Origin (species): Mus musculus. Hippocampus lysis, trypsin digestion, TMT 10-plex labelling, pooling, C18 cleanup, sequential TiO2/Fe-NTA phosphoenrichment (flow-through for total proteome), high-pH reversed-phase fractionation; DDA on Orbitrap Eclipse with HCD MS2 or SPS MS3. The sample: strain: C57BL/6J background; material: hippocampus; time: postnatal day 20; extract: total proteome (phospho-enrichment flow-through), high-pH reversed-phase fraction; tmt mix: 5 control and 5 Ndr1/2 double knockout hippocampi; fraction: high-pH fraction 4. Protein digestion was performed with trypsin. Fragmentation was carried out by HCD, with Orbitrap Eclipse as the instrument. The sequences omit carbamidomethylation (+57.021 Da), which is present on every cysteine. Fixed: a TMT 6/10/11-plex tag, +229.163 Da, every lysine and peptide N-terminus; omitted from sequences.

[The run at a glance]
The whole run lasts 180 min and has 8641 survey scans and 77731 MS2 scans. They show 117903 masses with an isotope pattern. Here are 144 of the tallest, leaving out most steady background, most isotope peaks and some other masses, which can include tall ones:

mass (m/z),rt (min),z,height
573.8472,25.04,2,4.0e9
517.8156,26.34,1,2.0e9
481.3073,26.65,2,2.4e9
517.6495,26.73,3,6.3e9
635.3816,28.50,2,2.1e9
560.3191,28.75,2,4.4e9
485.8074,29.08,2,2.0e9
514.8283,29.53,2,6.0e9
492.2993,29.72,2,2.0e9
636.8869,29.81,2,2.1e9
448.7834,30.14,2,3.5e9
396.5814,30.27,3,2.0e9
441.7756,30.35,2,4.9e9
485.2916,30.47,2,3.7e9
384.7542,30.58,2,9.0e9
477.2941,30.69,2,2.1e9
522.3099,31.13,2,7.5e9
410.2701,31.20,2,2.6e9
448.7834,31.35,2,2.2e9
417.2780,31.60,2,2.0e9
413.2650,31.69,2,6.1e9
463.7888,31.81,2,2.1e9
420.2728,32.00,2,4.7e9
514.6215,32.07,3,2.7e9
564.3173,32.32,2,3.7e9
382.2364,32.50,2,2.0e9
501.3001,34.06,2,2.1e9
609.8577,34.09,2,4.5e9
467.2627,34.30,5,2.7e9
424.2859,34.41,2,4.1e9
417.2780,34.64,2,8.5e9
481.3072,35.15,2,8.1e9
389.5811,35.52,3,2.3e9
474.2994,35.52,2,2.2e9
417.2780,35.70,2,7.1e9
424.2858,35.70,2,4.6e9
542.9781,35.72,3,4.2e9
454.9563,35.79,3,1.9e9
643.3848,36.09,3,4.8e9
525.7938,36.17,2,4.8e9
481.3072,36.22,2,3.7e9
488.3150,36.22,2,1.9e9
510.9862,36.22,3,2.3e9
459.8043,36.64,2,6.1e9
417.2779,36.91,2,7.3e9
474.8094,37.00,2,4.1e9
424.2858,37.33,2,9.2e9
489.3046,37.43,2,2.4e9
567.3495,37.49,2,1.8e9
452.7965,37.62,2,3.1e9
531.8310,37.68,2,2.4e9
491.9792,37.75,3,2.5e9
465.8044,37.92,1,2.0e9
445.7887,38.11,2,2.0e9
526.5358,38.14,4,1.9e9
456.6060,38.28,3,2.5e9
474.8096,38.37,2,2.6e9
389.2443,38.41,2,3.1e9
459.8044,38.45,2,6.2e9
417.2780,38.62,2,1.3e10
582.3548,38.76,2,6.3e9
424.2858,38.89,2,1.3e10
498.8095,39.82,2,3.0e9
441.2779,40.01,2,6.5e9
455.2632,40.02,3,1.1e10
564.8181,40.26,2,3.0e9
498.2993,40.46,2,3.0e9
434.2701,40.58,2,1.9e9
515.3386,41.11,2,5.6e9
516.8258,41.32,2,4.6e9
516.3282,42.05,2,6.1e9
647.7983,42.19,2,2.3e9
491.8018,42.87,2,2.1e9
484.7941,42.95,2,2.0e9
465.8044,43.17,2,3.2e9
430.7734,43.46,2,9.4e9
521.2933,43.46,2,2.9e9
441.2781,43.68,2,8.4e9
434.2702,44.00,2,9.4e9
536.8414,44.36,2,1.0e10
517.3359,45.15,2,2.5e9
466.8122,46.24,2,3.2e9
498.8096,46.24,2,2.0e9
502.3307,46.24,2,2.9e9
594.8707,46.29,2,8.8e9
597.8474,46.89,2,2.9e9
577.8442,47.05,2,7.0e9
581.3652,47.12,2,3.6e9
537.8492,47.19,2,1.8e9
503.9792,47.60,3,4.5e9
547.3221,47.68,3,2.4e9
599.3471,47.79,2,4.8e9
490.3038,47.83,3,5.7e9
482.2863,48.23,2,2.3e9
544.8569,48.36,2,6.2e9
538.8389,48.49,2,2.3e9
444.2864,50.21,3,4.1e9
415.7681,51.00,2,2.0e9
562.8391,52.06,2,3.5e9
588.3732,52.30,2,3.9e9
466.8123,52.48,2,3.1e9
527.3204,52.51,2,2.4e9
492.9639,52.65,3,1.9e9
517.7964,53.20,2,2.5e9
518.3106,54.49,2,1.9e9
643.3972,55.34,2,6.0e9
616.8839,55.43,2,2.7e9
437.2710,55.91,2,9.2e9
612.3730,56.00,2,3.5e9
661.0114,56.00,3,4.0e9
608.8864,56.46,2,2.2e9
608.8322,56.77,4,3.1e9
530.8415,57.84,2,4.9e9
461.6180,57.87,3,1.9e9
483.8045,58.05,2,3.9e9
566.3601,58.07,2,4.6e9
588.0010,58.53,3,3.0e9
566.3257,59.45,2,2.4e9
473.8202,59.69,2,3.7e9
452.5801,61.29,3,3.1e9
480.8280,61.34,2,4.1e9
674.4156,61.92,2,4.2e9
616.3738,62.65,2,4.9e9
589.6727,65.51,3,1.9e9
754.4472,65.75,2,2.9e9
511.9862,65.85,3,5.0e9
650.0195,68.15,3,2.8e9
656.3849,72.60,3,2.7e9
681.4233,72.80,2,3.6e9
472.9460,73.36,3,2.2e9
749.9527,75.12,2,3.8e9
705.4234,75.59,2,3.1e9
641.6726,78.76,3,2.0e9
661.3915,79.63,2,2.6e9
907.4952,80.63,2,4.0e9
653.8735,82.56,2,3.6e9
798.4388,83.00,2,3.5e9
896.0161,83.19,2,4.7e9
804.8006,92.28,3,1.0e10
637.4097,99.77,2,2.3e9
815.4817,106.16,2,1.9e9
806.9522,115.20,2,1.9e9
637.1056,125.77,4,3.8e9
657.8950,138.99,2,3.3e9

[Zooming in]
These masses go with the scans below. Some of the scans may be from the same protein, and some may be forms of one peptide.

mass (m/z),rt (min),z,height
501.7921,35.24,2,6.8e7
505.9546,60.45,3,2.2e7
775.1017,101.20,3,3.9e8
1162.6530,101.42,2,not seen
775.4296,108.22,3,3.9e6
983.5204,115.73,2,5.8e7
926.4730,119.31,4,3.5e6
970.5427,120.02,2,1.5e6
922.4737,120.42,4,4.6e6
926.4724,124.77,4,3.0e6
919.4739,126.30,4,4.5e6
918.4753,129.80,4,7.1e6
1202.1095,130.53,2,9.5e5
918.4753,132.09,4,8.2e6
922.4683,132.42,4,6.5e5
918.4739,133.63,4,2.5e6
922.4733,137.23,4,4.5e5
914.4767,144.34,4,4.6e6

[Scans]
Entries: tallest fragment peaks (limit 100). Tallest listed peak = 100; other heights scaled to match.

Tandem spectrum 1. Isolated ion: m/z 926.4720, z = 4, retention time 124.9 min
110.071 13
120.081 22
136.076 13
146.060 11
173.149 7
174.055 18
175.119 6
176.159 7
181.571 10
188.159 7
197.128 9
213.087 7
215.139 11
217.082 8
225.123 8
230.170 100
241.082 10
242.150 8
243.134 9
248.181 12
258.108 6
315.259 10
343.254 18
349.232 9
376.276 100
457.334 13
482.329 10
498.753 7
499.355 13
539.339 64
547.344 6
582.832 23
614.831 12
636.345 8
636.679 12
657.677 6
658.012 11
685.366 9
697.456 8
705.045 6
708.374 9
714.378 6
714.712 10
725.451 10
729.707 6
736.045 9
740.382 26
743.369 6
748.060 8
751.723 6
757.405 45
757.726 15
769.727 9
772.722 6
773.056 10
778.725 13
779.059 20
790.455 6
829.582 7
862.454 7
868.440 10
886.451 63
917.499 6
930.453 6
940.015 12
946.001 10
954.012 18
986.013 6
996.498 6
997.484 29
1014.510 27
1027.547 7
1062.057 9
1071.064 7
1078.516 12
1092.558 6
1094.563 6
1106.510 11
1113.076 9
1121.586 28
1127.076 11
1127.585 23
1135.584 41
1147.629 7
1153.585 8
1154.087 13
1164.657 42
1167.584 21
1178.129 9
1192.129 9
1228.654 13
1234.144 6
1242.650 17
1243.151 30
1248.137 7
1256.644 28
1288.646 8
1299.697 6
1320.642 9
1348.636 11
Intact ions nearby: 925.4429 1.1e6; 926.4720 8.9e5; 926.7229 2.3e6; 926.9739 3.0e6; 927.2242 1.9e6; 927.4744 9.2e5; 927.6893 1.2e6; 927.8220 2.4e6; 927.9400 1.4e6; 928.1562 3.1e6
What each peak is:
ion	m/z
imm. F	120.081
imm. Y	136.076
int. EL-28	215.139
int. SE	217.082
int. EL-18	225.123
tag ion	230.170
int. LQ	242.150
int. EL	243.134
int. QE	258.108
a1	315.259
b1	343.254
y1	376.276
b2-17	482.329
y5-18^2+	498.753
b2	499.355
y2	539.339
b8^2+	614.831
b14^3+	657.677
b14^3+ isotope	658.012
y8^2+	685.366
a4	697.456
b4	725.451
y3-17	740.382
y3	757.405
b17^3+	778.725
b17^3+ isotope	779.059
b12-17^2+	862.454
y4-18	868.440
y4	886.451
b14^2+	986.013
y5-18	996.498
y5-17	997.484
y5	1014.510
y6	1127.585
b8-64	1164.657
b17^2+	1167.584
b8	1228.654
y7	1256.644
b19^2+	1288.646
Best match: LRPEM(ox)LQDLRENTEFSELELQEW(diox)YK (prob. 0.90)
Protein: Neuron-specific calcium-binding protein hippocalcin (Hpca, P84075)

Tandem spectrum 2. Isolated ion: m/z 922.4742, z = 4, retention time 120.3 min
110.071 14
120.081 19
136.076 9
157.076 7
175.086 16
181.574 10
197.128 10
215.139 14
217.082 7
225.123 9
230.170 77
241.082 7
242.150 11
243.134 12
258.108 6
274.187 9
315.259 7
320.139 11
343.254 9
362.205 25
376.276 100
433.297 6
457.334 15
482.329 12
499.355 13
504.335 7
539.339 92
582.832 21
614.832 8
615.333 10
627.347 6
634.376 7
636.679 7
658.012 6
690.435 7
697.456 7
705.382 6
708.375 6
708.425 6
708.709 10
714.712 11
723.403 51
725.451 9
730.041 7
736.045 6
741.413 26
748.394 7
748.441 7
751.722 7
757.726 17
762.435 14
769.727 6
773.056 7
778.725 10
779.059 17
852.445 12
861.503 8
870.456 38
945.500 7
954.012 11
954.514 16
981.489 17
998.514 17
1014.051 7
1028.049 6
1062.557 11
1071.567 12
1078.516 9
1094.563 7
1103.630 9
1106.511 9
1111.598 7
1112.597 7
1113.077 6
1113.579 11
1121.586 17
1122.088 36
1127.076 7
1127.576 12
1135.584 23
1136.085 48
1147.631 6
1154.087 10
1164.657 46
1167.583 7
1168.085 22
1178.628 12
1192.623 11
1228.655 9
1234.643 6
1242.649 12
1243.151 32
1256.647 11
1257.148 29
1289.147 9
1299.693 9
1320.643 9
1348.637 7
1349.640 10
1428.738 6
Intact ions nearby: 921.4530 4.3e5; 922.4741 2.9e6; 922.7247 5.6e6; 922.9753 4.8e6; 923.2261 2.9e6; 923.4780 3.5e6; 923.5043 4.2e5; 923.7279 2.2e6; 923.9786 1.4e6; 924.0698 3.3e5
What each peak is:
ion	m/z
imm. F	120.081
imm. Y	136.076
tag ion	230.170
a1	315.259
b1	343.254
y1	376.276
b2-17	482.329
b2	499.355
y2	539.339
b8^2+	614.832
b8^2+ isotope	615.333
a4	697.456
b4-17	708.425
y3-18	723.403
b4	725.451
y3	741.413
b17^3+	778.725
b17^3+ isotope	779.059
y4-18	852.445
y4	870.456
y5-17	981.489
y5	998.514
y6-17	1094.563
y6	1111.598
y6 isotope	1112.597
b8-64	1164.657
b17^2+	1167.583
b8	1228.655
Best match: LRPEM(ox)LQDLRENTEFSELELQEW(ox)YK (prob. 0.40)
Protein: Neuron-specific calcium-binding protein hippocalcin (Hpca, P84075), if the peptide is right

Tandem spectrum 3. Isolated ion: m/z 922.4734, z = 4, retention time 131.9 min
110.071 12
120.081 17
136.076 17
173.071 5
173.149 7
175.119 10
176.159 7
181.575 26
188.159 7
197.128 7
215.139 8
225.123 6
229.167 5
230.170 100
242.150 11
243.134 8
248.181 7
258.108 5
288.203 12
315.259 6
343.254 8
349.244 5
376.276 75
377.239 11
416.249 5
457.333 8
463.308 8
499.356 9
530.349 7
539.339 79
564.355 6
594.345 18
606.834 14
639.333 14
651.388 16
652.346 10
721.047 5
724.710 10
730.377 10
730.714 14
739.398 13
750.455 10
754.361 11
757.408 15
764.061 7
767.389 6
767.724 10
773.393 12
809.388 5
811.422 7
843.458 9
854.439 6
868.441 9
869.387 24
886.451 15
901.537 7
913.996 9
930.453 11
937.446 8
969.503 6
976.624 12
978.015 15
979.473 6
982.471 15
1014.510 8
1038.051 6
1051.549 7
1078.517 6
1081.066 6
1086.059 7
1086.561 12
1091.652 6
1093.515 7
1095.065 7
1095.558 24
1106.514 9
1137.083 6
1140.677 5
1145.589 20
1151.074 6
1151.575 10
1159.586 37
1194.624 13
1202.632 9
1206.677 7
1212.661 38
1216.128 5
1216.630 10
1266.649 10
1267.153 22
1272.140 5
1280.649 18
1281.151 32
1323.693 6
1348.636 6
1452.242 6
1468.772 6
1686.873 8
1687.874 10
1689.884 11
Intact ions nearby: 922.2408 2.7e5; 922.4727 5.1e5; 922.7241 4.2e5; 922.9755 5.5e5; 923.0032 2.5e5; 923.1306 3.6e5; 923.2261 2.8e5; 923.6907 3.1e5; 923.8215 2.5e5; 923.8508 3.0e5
Against scan 1, the neutral mass is about 15.99 Da lighter. Recurring here: scan 1's b1, b2, y1, y2, y3, y4 and y5. Moved by the same mass, divided by the ion's charge: that scan's b8 to 1212.661, b8^2+ to 606.834, b14^2+ to 978.015, b14^3+ to 652.346, b17^2+ to 1159.586.
What each peak is:
ion	m/z
imm. F	120.081
imm. Y	136.076
tag ion	230.170
a1	315.259
b1	343.254
y1	376.276
b2	499.356
y2	539.339
b8^2+	606.834
b14^3+	652.346
b16^3+	730.377
b16^3+ isotope	730.714
y3-18	739.398
y3	757.408
b17^3+	773.393
y4-18	868.441
y4	886.451
b14-17^2+	969.503
b14^2+	978.015
y5	1014.510
b15^2+	1051.549
b16-18^2+	1086.059
b16-17^2+	1086.561
b16^2+	1095.065
b17-17^2+	1151.074
b17-17^2+ isotope	1151.575
b17^2+	1159.586
b8	1212.661
b18^2+	1216.128
b18^2+ isotope	1216.630
b19-17^2+	1272.140
b19^2+	1280.649
b19^2+ isotope	1281.151
Best match: LRPEMLQDLRENTEFSELELQEW(diox)YK (prob. 0.90)
Protein: Neuron-specific calcium-binding protein hippocalcin (Hpca, P84075)

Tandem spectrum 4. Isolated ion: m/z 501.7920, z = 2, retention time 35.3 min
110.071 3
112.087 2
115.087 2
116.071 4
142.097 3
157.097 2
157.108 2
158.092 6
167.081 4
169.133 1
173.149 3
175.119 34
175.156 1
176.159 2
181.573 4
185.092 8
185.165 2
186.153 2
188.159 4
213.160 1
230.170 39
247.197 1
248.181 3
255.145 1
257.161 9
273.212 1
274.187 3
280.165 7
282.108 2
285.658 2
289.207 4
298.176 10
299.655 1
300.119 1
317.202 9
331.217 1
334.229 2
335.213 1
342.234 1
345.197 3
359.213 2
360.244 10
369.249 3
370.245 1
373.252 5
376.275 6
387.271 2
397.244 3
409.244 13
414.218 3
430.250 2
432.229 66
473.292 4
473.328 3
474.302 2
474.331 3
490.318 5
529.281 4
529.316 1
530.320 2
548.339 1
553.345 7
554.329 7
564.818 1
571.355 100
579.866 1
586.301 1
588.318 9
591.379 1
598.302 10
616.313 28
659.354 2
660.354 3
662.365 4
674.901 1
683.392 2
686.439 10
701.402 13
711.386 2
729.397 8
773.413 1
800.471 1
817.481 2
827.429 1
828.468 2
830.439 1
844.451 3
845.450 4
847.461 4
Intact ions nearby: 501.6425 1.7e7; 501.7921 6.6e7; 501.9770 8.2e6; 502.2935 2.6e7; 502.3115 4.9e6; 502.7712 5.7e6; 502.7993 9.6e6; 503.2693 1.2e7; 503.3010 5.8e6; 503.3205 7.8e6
What each peak is:
ion	m/z
imm. R-17	112.087
int. PS-28	157.097
y1-18	157.108
y1-17	158.092
int. PS-18	167.081
y1	175.119
int. PS	185.092
int. IV-28	185.165
int. IV	213.160
tag ion	230.170
y2-17	257.161
y2	274.187
int. PSI-18	280.165
int. DPS-18	282.108
a1	289.207
int. PSI	298.176
int. DPS	300.119
b1	317.202
y3-17	370.245
y3	387.271
int. PSIV	397.244
b2-18	414.218
b2	432.229
y4	474.302
b3	529.281
y5-18	553.345
y5-17	554.329
y5	571.355
a4	588.318
b4-18	598.302
b4	616.313
a5	701.402
b5-18	711.386
b5	729.397
a6	800.471
b6	828.468
Best match: SDPSIVR (prob. 0.99)
Protein: Neuron-specific calcium-binding protein hippocalcin (Hpca, P84075) (or a close relative)

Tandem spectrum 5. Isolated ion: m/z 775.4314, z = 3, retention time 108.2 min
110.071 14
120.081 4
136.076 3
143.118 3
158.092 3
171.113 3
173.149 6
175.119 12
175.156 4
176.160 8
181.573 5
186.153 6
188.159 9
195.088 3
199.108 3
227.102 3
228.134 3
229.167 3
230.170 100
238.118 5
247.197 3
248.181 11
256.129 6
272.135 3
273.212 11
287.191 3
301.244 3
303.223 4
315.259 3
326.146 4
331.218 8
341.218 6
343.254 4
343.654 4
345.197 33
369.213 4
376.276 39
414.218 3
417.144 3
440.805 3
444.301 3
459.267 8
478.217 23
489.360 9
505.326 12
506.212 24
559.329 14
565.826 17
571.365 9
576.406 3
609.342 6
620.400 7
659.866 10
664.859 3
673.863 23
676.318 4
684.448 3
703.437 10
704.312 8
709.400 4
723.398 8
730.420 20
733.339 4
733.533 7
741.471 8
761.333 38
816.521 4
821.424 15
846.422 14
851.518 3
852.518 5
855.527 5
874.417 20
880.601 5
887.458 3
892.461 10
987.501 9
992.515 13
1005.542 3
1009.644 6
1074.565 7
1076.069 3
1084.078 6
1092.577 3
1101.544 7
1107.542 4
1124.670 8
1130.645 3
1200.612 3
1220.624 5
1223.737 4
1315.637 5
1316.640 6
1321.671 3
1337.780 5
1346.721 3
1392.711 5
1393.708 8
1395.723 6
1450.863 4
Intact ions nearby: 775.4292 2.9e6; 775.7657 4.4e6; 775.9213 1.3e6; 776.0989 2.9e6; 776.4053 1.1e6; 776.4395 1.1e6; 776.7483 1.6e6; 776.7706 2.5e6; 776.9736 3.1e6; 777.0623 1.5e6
What each peak is: -
Best match: no reliable match

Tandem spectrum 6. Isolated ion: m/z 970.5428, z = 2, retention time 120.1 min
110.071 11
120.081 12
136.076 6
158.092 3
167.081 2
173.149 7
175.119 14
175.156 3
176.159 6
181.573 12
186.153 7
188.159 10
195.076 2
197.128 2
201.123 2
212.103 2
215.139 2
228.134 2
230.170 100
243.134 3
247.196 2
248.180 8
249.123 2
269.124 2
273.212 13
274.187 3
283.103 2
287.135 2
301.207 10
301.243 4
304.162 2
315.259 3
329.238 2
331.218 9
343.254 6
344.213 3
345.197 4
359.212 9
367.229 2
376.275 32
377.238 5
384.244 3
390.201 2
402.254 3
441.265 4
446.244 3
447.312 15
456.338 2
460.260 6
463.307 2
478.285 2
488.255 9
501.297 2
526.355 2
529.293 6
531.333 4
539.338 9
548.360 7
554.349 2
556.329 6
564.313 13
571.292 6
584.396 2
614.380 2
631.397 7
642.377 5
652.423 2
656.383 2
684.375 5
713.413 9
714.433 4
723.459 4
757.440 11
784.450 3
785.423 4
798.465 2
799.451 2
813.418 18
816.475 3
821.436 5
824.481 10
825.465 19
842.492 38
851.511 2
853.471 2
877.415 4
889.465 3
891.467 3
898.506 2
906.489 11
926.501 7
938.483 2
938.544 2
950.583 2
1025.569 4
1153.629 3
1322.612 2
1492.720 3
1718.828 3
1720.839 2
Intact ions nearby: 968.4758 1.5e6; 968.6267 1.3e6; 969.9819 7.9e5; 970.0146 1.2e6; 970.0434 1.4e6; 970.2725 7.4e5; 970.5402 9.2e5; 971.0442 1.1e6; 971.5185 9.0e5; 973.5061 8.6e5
What each peak is:
ion	m/z
imm. Y	136.076
tag ion	230.170
a1	331.218
b1	359.212
y1	376.275
a2	460.260
b2	488.255
y2	539.338
b3-64	571.292
y3	652.423
b4-64	684.375
y4	723.459
b5-64	813.418
y5	851.511
b5	877.415
b6-64	926.501
prec-64^2+	938.544
y6	950.583
b7-64	1025.569
b8-64	1153.629
Best match: EEM(ox)LEIVQAIYK (prob. 0.90)
Protein: Neuron-specific calcium-binding protein hippocalcin (Hpca, P84075)

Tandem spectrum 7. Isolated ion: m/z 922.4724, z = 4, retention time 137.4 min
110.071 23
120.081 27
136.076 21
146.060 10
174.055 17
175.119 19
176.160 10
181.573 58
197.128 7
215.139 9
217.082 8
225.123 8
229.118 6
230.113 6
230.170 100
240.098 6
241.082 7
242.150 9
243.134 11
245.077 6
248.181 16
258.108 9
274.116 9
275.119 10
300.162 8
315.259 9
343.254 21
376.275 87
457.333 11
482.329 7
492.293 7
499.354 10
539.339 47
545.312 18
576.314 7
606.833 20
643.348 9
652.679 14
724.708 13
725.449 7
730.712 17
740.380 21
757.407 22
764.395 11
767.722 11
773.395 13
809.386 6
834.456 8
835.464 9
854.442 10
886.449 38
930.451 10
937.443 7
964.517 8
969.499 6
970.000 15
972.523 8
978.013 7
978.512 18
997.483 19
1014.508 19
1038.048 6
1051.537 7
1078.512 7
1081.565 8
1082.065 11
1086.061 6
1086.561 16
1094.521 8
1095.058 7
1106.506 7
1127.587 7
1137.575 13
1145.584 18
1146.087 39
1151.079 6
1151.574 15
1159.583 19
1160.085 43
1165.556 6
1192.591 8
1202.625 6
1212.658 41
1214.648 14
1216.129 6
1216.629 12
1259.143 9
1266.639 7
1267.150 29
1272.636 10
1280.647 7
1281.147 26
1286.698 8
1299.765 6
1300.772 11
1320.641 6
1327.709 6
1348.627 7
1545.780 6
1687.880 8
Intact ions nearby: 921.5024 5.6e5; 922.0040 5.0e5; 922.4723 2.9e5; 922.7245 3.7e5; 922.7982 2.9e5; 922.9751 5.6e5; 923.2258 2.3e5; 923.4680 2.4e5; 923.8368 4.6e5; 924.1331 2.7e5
Same precursor as scan 3, but 6 min later. The peaks in common include scan 3's b17^3+, b18^2+, b19^2+, y1, y2, y3, y4 and y5.
What each peak is:
ion	m/z
imm. F	120.081
imm. Y	136.076
tag ion	230.170
a1	315.259
b1	343.254
y1	376.275
b2-17	482.329
b2	499.354
y2	539.339
b8^2+	606.833
b4	725.449
y3-17	740.380
y3	757.407
b17^3+	773.395
y4	886.449
b14-17^2+	969.499
b14-17^2+ isotope	970.000
b14^2+	978.013
y5-17	997.483
y5	1014.508
b15^2+	1051.537
b16-18^2+	1086.061
b16-18^2+ isotope	1086.561
y15-18^2+	1094.521
b16^2+	1095.058
y6	1127.587
b17-17^2+	1151.079
b17-17^2+ isotope	1151.574
b17^2+	1159.583
b17^2+ isotope	1160.085
b8	1212.658
b18^2+	1216.129
b18^2+ isotope	1216.629
b19^2+	1280.647
Best match: LRPEMLQDLRENTEFSELELQEW(diox)YK (prob. 0.90)
Protein: Neuron-specific calcium-binding protein hippocalcin (Hpca, P84075)

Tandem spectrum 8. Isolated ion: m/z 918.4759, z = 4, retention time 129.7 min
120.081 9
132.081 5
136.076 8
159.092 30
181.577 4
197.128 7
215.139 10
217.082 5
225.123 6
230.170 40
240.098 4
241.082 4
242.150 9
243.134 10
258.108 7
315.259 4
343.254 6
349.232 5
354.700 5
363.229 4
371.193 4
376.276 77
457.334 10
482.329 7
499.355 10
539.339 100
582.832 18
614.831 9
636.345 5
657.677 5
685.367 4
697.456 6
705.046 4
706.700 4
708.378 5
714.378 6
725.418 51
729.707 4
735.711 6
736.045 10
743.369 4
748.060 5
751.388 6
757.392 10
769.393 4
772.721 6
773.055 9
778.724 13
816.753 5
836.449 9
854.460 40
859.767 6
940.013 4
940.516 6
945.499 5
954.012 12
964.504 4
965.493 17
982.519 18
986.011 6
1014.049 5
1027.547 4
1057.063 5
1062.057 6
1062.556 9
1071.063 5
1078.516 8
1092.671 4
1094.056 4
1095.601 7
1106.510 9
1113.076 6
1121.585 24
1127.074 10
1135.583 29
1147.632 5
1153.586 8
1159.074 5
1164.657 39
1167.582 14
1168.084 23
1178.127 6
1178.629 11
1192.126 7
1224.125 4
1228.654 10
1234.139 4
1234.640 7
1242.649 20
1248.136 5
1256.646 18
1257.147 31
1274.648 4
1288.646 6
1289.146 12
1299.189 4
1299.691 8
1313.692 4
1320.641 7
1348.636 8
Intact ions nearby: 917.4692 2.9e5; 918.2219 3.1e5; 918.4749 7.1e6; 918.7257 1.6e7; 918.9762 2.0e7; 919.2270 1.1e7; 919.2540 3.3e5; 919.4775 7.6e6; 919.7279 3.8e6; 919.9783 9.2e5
Compared with scan 1, the neutral mass is about 31.98 Da lighter. Recurring here: that scan's b8^2+, b14^2+, b14^3+, b17^2+, b17^3+, b19^2+, y1 and y2. Shifted by that mass: scan 1's y3 to 725.418, y4 to 854.460, y5 to 982.519, y6 to 1095.601.
What each peak is:
ion	m/z
imm. F	120.081
imm. Y	136.076
imm. W	159.092
int. EL-28	215.139
int. SE	217.082
int. EL-18	225.123
tag ion	230.170
int. QE-18	240.098
int. LQ	242.150
int. EL	243.134
int. QE	258.108
a1	315.259
b1	343.254
y3-17^2+	354.700
b4^2+	363.229
int. ELQ	371.193
y1	376.276
b2-17	482.329
b2	499.355
y2	539.339
b8^2+	614.831
b14^3+	657.677
b15^3+	706.700
y3	725.418
b16^3+	735.711
b16^3+ isotope	736.045
b17^3+	778.724
y4-18	836.449
y4	854.460
y5-18	964.504
y5-17	965.493
y5	982.519
b14^2+	986.011
y15-18^2+	1078.516
b16-18^2+	1094.056
y6	1095.601
b17-17^2+	1159.074
b8-64	1164.657
b17^2+	1167.582
b17^2+ isotope	1168.084
b18^2+	1224.125
b8	1228.654
b19^2+	1288.646
b19^2+ isotope	1289.146
Best match: LRPEM(ox)LQDLRENTEFSELELQEWYK (prob. 0.99)
Protein: Neuron-specific calcium-binding protein hippocalcin (Hpca, P84075)

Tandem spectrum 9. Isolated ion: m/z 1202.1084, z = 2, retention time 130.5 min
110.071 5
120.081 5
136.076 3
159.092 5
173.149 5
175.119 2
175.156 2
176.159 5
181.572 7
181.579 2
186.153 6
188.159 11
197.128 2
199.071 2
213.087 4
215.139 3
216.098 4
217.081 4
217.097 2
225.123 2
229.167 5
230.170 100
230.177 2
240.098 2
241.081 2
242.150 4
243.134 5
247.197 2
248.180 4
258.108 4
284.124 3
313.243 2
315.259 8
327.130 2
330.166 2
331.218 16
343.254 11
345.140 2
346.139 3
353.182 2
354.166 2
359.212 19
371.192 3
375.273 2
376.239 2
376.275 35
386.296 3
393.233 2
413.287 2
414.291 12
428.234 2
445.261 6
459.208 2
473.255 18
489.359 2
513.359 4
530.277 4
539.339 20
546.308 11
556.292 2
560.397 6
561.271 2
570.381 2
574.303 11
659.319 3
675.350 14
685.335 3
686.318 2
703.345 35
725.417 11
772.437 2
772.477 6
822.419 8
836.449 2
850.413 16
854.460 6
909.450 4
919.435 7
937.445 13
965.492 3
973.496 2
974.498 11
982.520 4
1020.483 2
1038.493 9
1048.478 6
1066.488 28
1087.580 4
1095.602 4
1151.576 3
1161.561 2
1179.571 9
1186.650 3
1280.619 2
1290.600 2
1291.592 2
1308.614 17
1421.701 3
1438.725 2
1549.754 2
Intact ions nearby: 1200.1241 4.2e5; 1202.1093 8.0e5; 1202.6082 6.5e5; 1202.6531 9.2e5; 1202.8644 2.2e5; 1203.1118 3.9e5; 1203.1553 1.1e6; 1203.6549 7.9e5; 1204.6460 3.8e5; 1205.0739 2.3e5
Against scan 8, this peptide measures about 1267.67 Da lighter. Recurring here: scan 8's y1, y2, y3, y4, y5 and y6.
What each peak is:
ion	m/z
imm. F	120.081
imm. Y	136.076
imm. W	159.092
int. SE-18	199.071
int. EL-28	215.139
int. NT	216.098
int. SE	217.081
int. EL-18	225.123
tag ion	230.170
int. QE-18	240.098
int. LQ	242.150
int. EL	243.134
int. QE	258.108
int. NTE-18	327.130
int. SEL	330.166
a1	331.218
int. NTE	345.140
int. ELQ-18	353.182
b1	359.212
int. ELQ	371.192
y1	376.275
a2	445.261
int. SELE	459.208
b2	473.255
y2	539.339
a3	546.308
b3-18	556.292
b3	574.303
a4	675.350
b4-18	685.335
b4-17	686.318
b4	703.345
y3	725.417
a5	822.419
y4-18	836.449
b5	850.413
y4	854.460
a6	909.450
b6-18	919.435
b6	937.445
y5-17	965.492
y5	982.520
a7	1038.493
b7-18	1048.478
b7	1066.488
y6	1095.602
a8	1151.576
b8-18	1161.561
b8	1179.571
a9	1280.619
b9-18	1290.600
b9-17	1291.592
b9	1308.614
b10	1421.701
b11	1549.754
Best match: ENTEFSELELQEWYK (prob. 0.99)
Protein: Neuron-specific calcium-binding protein hippocalcin (Hpca, P84075)

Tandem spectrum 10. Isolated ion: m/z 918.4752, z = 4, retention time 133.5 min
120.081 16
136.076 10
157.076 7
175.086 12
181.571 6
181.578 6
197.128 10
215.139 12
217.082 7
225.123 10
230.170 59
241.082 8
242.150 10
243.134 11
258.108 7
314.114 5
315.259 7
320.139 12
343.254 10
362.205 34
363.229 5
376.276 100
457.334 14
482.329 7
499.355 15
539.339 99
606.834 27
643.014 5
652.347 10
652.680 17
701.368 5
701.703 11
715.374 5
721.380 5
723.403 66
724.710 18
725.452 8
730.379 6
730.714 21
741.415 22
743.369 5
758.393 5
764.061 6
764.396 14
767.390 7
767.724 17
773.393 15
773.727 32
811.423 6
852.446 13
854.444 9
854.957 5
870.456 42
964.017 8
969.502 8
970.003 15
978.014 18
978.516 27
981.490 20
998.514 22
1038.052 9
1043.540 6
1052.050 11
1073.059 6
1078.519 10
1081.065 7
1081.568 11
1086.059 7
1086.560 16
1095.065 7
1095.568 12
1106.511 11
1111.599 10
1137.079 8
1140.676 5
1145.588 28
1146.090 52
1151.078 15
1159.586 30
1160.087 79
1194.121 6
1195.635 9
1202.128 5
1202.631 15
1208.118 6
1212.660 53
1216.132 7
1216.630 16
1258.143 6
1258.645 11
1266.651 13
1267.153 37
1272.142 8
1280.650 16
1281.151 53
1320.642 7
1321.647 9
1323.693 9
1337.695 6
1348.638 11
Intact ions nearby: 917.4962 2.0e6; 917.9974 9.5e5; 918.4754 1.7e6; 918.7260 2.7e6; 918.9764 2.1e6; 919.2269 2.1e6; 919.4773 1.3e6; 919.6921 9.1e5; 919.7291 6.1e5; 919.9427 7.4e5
The same precursor as scan 8, but 4 min later. A modification may sit on another residue here, which would move the fragments between the two sites. The peaks in common include scan 8's b1, b2, b4^2+, y1 and y2.
What each peak is:
ion	m/z
imm. F	120.081
imm. Y	136.076
int. EL-28	215.139
int. SE	217.082
int. EL-18	225.123
tag ion	230.170
int. LQ	242.150
int. EL	243.134
int. QE	258.108
a1	315.259
b1	343.254
b4^2+	363.229
y1	376.276
b2-17	482.329
b2	499.355
y2	539.339
b8^2+	606.834
b14^3+	652.347
b14^3+ isotope	652.680
b15^3+	701.368
b15^3+ isotope	701.703
y3-18	723.403
b4	725.452
b16^3+	730.379
y3	741.415
b17^3+	773.393
b17^3+ isotope	773.727
y4-18	852.446
y4	870.456
b14-17^2+	969.502
b14-17^2+ isotope	970.003
b14^2+	978.014
b14^2+ isotope	978.516
y5-17	981.490
y5	998.514
b16-18^2+	1086.059
b16-17^2+	1086.560
b16^2+	1095.065
b16^2+ isotope	1095.568
y6	1111.599
b17-17^2+	1151.078
b17^2+	1159.586
b17^2+ isotope	1160.087
b8-17	1195.635
b8	1212.660
b18^2+	1216.132
b18^2+ isotope	1216.630
b19-17^2+	1272.142
b19^2+	1280.650
Best match: LRPEMLQDLRENTEFSELELQEW(ox)YK (prob. 0.75)
Protein: Neuron-specific calcium-binding protein hippocalcin (Hpca, P84075), if the peptide is right

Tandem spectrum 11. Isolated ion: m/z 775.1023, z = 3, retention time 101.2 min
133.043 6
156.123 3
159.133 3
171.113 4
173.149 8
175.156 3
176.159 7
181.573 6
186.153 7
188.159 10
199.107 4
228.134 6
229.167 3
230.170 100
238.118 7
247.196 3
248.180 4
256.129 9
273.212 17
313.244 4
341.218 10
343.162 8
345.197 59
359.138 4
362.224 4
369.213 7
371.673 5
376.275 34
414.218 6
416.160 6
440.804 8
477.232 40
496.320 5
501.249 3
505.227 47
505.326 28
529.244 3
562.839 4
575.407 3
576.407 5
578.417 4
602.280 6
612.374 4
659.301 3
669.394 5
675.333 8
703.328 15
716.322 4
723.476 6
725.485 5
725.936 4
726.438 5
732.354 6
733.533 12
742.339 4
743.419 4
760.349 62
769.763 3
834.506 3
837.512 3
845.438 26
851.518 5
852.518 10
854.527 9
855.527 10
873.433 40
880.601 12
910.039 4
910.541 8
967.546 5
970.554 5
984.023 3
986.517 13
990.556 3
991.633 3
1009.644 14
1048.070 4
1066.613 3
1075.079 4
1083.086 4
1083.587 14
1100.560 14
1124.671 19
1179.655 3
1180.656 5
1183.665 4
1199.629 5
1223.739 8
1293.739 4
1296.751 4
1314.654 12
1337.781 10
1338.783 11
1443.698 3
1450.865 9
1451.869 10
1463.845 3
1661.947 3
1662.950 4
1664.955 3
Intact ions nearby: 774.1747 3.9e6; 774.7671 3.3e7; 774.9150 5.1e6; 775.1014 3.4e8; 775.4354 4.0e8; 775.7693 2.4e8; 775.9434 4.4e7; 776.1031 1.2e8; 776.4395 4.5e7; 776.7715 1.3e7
What each peak is:
ion	m/z
imm. C(cam)	133.043
int. GI	171.113
int. PT	199.107
int. LN	228.134
tag ion	230.170
int. PTG-18	238.118
int. PTG	256.129
int. ILN	341.218
b1	345.197
int. CPT	359.138
int. PTGI	369.213
y1	376.275
int. CPTG	416.160
y3^2+	440.804
a2	477.232
y4-18^2+	496.320
b2	505.227
y4^2+	505.326
y5^2+	562.839
b3	602.280
y6^2+	612.374
y7^2+	669.394
a4	675.333
b4	703.328
y8^2+	725.936
y8^2+ isotope	726.438
a5	732.354
y2	733.533
b5-18	742.339
b5	760.349
a6	845.438
b6	873.433
y3	880.601
y12^2+	910.039
y12^2+ isotope	910.541
b7	986.517
y4-18	991.633
y4	1009.644
b8	1100.560
y5	1124.671
b9	1199.629
y6	1223.739
b10	1314.654
y7	1337.781
y7 isotope	1338.783
b11	1443.698
y8	1450.865
y8 isotope	1451.869
Best match: DCPTGILNVDEFKK (prob. 0.99)
Protein: Neuron-specific calcium-binding protein hippocalcin (Hpca, P84075)

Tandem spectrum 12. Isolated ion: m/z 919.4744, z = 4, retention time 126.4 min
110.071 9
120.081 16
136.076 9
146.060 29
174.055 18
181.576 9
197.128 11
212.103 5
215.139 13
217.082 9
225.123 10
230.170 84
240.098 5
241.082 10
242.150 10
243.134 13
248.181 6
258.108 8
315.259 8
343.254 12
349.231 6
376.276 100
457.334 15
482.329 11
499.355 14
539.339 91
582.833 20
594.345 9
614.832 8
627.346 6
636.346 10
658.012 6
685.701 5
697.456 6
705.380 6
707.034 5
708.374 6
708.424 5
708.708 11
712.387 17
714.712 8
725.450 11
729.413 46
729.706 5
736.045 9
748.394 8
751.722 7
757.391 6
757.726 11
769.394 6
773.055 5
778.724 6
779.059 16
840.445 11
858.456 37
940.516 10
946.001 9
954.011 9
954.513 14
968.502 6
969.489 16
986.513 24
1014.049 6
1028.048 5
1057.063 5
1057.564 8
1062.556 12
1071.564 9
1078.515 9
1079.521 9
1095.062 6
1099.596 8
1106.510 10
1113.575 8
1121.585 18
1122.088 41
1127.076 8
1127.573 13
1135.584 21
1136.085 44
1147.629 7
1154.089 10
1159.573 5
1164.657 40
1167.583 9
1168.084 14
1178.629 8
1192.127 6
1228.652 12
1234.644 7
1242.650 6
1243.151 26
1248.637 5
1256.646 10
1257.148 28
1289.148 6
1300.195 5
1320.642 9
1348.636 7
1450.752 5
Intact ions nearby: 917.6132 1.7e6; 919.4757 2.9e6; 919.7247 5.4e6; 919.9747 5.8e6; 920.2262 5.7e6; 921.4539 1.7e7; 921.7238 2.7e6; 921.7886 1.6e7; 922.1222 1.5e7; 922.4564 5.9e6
What each peak is:
ion	m/z
imm. F	120.081
imm. Y	136.076
tag ion	230.170
a1	315.259
b1	343.254
y1	376.276
b2-17	482.329
b2	499.355
y2	539.339
b8^2+	614.832
a4	697.456
b4-17	708.424
y3-17	712.387
b4	725.450
y3	729.413
b17^3+	778.724
y4-18	840.445
y4	858.456
y5-18	968.502
y5-17	969.489
y5	986.513
y6	1099.596
b8-64	1164.657
b17^2+	1167.583
b17^2+ isotope	1168.084
b8	1228.652
Best match: LRPEM(ox)LQDLRENTEFSELELQEW(kyn)YK (prob. 0.40)
Protein: Neuron-specific calcium-binding protein hippocalcin (Hpca, P84075), if the peptide is right

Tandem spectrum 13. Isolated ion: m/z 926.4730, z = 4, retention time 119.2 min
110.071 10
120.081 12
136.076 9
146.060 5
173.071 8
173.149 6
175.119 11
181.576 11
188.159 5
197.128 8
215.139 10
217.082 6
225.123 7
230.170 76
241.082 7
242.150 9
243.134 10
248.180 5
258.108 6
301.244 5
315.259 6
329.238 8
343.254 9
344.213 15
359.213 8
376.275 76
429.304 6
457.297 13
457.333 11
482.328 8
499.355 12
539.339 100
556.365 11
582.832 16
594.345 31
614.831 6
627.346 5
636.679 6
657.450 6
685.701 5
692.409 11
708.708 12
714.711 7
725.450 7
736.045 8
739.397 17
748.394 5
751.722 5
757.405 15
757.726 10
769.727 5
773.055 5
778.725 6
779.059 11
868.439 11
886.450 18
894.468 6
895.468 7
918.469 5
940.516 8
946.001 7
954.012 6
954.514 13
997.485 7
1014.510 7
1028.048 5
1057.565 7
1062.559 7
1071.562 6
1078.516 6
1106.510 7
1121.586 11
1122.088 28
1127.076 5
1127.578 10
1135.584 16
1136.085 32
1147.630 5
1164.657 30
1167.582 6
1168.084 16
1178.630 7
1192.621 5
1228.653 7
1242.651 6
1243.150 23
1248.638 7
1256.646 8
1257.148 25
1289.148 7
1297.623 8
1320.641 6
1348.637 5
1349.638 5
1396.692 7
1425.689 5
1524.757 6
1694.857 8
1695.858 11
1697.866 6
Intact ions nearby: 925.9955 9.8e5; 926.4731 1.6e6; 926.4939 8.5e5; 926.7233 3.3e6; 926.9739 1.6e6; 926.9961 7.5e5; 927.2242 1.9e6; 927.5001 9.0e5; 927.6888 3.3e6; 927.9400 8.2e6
The same precursor as scan 1, but 6 min earlier. Shared peaks include scan 1's b17^2+, b17^3+, y1, y2, y3, y4, y5 and y7.
What each peak is:
ion	m/z
imm. F	120.081
imm. Y	136.076
tag ion	230.170
a1	315.259
b1	343.254
y1	376.275
b2-17	482.328
b2	499.355
y2	539.339
b8^2+	614.831
b4	725.450
y3-18	739.397
y3	757.405
b17^3+	778.725
b17^3+ isotope	779.059
y4-18	868.439
y4	886.450
y5-17	997.485
y5	1014.510
b8-64	1164.657
b17^2+	1167.582
b17^2+ isotope	1168.084
b8	1228.653
y7	1256.646
Best match: LRPEM(ox)LQDLRENTEFSELELQEW(diox)YK (prob. 0.90)
Protein: Neuron-specific calcium-binding protein hippocalcin (Hpca, P84075)

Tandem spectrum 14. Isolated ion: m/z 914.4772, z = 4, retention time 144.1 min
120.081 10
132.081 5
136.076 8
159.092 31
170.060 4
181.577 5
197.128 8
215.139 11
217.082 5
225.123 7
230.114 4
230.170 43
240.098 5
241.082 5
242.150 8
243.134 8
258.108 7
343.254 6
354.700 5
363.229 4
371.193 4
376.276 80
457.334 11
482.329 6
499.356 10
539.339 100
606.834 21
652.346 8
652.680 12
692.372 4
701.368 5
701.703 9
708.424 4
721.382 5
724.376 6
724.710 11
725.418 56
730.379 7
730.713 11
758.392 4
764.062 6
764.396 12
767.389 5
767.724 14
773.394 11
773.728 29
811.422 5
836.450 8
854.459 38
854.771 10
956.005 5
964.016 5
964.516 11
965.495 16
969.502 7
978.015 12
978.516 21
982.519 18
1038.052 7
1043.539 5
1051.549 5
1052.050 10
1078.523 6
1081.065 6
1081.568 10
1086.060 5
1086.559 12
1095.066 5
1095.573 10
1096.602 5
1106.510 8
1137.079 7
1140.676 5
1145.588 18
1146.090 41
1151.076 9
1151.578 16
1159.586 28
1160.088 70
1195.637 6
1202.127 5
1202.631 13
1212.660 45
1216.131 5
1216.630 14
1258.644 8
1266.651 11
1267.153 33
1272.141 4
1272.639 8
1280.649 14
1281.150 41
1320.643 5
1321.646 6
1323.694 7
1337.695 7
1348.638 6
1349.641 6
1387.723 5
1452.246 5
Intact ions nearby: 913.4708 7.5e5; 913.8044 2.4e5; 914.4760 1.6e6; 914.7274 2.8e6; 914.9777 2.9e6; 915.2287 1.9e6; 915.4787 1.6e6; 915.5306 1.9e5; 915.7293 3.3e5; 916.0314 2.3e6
Relative to scan 8, this peptide measures about 15.99 Da lighter. Shared peaks include that scan's b1, b2, b4^2+, y1, y2, y3, y4 and y5. Moved by the same mass, divided by the ion's charge: scan 8's b8 to 1212.660, b8^2+ to 606.834, b14^2+ to 978.015, b14^3+ to 652.346, b15^3+ to 701.368.
What each peak is:
ion	m/z
imm. F	120.081
imm. Y	136.076
imm. W	159.092
int. EL-28	215.139
int. SE	217.082
int. EL-18	225.123
int. QE-28	230.114
tag ion	230.170
int. QE-18	240.098
int. LQ	242.150
int. EL	243.134
int. QE	258.108
b1	343.254
y3-17^2+	354.700
b4^2+	363.229
int. ELQ	371.193
y1	376.276
b2-17	482.329
b2	499.356
y2	539.339
b8^2+	606.834
b14^3+	652.346
b14^3+ isotope	652.680
b15^3+	701.368
b15^3+ isotope	701.703
b4-17	708.424
y3	725.418
b16^3+	730.379
b16^3+ isotope	730.713
b17^3+	773.394
y4-18	836.450
y4	854.459
y5-18	964.516
y5-17	965.495
b14-17^2+	969.502
b14^2+	978.015
b14^2+ isotope	978.516
y5	982.519
b15^2+	1051.549
b15^2+ isotope	1052.050
y15-18^2+	1078.523
b16-18^2+	1086.060
b16-17^2+	1086.559
b16^2+	1095.066
b16^2+ isotope	1095.573
b17-17^2+	1151.076
b17-17^2+ isotope	1151.578
b17^2+	1159.586
b17^2+ isotope	1160.088
b8-17	1195.637
b8	1212.660
b18^2+	1216.131
b18^2+ isotope	1216.630
b19-17^2+	1272.141
b19-17^2+ isotope	1272.639
b19^2+	1280.649
b19^2+ isotope	1281.150
Best match: LRPEMLQDLRENTEFSELELQEWYK (prob. 0.99)
Protein: Neuron-specific calcium-binding protein hippocalcin (Hpca, P84075)

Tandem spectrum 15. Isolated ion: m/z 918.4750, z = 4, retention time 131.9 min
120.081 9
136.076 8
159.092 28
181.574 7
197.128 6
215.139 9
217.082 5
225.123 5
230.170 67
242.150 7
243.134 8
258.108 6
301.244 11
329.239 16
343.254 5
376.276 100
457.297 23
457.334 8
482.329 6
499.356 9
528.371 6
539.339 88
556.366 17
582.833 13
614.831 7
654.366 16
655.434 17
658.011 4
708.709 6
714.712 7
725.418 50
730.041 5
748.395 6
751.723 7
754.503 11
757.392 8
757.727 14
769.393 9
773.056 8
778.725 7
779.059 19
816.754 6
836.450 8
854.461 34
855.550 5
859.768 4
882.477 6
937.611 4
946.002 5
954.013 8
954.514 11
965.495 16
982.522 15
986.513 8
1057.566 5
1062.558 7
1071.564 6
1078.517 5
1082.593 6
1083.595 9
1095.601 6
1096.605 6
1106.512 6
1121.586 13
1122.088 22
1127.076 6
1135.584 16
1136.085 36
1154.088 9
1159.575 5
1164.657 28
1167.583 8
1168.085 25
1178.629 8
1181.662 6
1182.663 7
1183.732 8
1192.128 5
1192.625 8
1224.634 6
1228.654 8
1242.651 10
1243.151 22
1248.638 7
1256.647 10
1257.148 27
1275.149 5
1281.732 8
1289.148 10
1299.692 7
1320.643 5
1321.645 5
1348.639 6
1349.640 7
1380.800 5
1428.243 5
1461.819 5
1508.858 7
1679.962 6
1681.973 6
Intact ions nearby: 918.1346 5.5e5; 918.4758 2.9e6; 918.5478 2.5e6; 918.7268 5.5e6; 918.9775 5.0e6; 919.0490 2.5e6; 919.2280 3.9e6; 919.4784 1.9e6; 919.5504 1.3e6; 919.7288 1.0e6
Same precursor as scan 8, but 2 min later. Shared peaks include scan 8's b17^2+, b17^3+, y1, y2, y3, y4, y5 and y6.
What each peak is:
ion	m/z
imm. F	120.081
imm. Y	136.076
imm. W	159.092
tag ion	230.170
b1	343.254
y1	376.276
b2-17	482.329
b2	499.356
y2	539.339
b8^2+	614.831
y3	725.418
b17^3+	778.725
y4-18	836.450
y4	854.461
y5-17	965.495
y5	982.522
y15-18^2+	1078.517
y6	1095.601
b7-17	1096.605
b8-64	1164.657
b17^2+	1167.583
b8	1228.654
Best match: LRPEM(ox)LQDLRENTEFSELELQEWYK (prob. 0.90)
Protein: Neuron-specific calcium-binding protein hippocalcin (Hpca, P84075)

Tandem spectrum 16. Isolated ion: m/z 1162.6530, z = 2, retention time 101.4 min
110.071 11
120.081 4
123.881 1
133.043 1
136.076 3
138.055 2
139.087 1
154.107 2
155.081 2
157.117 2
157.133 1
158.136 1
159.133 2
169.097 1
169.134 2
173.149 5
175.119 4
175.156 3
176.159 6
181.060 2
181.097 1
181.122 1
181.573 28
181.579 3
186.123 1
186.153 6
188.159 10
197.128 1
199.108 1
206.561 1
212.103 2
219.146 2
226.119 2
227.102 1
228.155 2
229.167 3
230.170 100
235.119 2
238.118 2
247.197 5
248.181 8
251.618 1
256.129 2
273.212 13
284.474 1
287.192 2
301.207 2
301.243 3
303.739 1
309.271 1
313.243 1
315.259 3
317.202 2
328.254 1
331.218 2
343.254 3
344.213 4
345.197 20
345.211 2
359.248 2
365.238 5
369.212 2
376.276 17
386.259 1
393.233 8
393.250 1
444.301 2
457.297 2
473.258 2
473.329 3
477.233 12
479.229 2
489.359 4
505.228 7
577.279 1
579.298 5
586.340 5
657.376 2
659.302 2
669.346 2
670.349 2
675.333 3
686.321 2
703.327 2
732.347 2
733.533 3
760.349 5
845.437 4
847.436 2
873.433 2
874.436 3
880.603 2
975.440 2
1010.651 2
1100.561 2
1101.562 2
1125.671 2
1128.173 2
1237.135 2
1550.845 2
What each peak is:
ion	m/z
imm. F	120.081
imm. C(cam)	133.043
tag ion	230.170
a1	317.202
b1	345.197
y1-17	359.248
y1	376.276
a2	477.233
b2	505.228
a4	675.333
b4	703.327
y2	733.533
b5	760.349
a6	845.437
b6	873.433
b6 isotope	874.436
y3	880.603
b8	1100.561
b8 isotope	1101.562
Best match: DCPTGILNVDEFKK isolated at M+1 (prob. 0.99)
Protein: Neuron-specific calcium-binding protein hippocalcin (Hpca, P84075)

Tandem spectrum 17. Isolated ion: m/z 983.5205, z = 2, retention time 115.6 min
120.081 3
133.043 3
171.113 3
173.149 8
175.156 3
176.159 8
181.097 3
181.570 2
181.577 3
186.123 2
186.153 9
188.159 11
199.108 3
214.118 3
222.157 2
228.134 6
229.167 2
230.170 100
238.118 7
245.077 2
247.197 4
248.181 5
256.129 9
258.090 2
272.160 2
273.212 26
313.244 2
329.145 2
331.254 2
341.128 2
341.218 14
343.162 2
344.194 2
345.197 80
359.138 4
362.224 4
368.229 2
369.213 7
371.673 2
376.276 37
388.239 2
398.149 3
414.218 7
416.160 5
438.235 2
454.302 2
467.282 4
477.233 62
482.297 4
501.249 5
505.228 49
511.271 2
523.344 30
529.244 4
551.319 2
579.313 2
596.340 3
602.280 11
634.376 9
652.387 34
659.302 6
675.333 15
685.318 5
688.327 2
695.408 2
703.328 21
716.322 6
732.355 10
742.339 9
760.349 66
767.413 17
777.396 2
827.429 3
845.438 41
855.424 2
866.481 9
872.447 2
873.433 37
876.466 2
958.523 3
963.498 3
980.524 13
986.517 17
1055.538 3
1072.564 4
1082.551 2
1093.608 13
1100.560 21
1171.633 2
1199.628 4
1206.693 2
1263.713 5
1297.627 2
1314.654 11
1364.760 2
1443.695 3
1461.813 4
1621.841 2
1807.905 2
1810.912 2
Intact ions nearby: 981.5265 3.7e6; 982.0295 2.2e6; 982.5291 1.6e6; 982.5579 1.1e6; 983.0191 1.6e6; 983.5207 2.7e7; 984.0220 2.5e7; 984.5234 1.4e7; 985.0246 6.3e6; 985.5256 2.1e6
Against scan 11, this peptide measures about 357.26 Da lighter. Shared peaks include scan 11's b5, b6, b7, b8, b9, b10, b11 and y1. Moved by the same mass: scan 11's y3 to 523.344 (y2 here), y4 to 652.387 (y3 here), y5 to 767.413 (y4 here), y6 to 866.481 (y5 here), y7 to 980.524 (y6 here).
What each peak is:
ion	m/z
imm. F	120.081
imm. C(cam)	133.043
int. GI	171.113
int. PT-18	181.097
int. NV-28	186.123
int. PT	199.108
int. NV	214.118
int. LN	228.134
tag ion	230.170
int. PTG-18	238.118
int. DE	245.077
int. PTG	256.129
int. CP	258.090
int. TGI	272.160
int. NVD	329.145
int. CPT-18	341.128
int. ILN	341.218
b1	345.197
int. CPT	359.138
int. PTGI	369.213
y1	376.276
int. CPTG	416.160
a2	477.233
int. PTGIL	482.297
b2	505.228
y2	523.344
int. PTGILN	596.340
b3	602.280
y3-18	634.376
y3	652.387
a4	675.333
b4-18	685.318
b4	703.328
a5	732.355
b5-18	742.339
b5	760.349
y4	767.413
a6	845.438
b6-18	855.424
y5	866.481
b6	873.433
a7	958.523
y6-17	963.498
y6	980.524
b7	986.517
a8	1072.564
b8-18	1082.551
y7	1093.608
b8	1100.560
a9	1171.633
b9	1199.628
y8	1206.693
y9	1263.713
b10-17	1297.627
b10	1314.654
y10	1364.760
b11	1443.695
y11	1461.813
y12	1621.841
Best match: DCPTGILNVDEFK (prob. 0.99)
Protein: Neuron-specific calcium-binding protein hippocalcin (Hpca, P84075)

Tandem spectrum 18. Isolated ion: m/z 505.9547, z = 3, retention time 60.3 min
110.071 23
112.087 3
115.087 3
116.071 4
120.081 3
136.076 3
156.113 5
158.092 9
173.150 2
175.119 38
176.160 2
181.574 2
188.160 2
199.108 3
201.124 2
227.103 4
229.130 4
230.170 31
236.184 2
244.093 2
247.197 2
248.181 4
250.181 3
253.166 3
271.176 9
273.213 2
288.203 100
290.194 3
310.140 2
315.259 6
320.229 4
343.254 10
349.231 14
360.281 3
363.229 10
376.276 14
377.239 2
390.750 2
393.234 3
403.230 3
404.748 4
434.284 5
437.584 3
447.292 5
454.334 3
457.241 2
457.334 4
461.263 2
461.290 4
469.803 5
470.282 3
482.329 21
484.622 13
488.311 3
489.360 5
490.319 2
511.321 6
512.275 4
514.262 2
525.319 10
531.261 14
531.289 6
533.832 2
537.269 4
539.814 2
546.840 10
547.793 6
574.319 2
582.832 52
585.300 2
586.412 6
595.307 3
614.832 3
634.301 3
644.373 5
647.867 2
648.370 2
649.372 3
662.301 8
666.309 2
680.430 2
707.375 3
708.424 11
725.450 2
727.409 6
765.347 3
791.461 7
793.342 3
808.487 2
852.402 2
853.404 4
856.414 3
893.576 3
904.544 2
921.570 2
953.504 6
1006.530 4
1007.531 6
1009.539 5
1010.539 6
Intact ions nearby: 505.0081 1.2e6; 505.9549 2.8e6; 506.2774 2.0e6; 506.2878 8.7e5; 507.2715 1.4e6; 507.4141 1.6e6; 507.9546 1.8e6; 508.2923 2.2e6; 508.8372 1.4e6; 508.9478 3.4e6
Relative to scan 8, this peptide measures about 2155.03 Da lighter. Recurring here: that scan's b1, b4^2+ and b8^2+.
What each peak is:
ion	m/z
imm. R-17	112.087
y1-17	158.092
y1	175.119
tag ion	230.170
b2^2+	250.181
y2-17	271.176
y2	288.203
b3-17^2+	290.194
a1	315.259
b1	343.254
b4^2+	363.229
y3	403.230
b2-17	482.329
prec-64^3+	484.622
y4-17	514.262
y4	531.289
b8^2+	614.832
y5	644.373
b4-17	708.424
b4	725.450
y6-64	727.409
b5-64	808.487
b6-64	921.570
y8-64	953.504
Best match: LRPEM(ox)LQDLR (prob. 0.99)
Protein: Neuron-specific calcium-binding protein hippocalcin (Hpca, P84075)

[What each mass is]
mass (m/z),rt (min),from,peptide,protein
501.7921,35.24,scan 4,SDPSIVR,Hpca (or a close relative)
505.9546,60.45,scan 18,LRPEM(ox)LQDLR,Hpca
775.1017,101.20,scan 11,DCPTGILNVDEFKK,Hpca
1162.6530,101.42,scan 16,DCPTGILNVDEFKK isolated at M+1,Hpca
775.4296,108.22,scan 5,no label,-
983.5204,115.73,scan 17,DCPTGILNVDEFK,Hpca
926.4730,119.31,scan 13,LRPEM(ox)LQDLRENTEFSELELQEW(diox)YK,Hpca
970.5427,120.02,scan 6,EEM(ox)LEIVQAIYK,Hpca
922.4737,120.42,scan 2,LRPEM(ox)LQDLRENTEFSELELQEW(ox)YK (only a guess),"Hpca, if the peptide is right"
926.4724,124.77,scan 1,LRPEM(ox)LQDLRENTEFSELELQEW(diox)YK,Hpca
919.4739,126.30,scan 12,LRPEM(ox)LQDLRENTEFSELELQEW(kyn)YK (only a guess),"Hpca, if the peptide is right"
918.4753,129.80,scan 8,LRPEM(ox)LQDLRENTEFSELELQEWYK,Hpca
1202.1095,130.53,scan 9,ENTEFSELELQEWYK,Hpca
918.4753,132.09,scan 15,LRPEM(ox)LQDLRENTEFSELELQEWYK,Hpca
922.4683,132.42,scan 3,LRPEMLQDLRENTEFSELELQEW(diox)YK,Hpca
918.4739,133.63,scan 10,LRPEMLQDLRENTEFSELELQEW(ox)YK (uncertain),"Hpca, if the peptide is right"
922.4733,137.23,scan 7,LRPEMLQDLRENTEFSELELQEW(diox)YK,Hpca
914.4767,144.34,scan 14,LRPEMLQDLRENTEFSELELQEWYK,Hpca

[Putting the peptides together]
- Scans 1, 3, 4, 6, 7, 8, 9, 11, 13, 14, 15, 16, 17 and 18: 7 peptides of Neuron-specific calcium-binding protein hippocalcin (Hpca, P84075). These scans cover residues 8-32, 37-50, 119-130 and 175-181 of its 193 residues. 1 of the peptides could also come from a close relative. Scans 2, 10 and 12 may belong here too.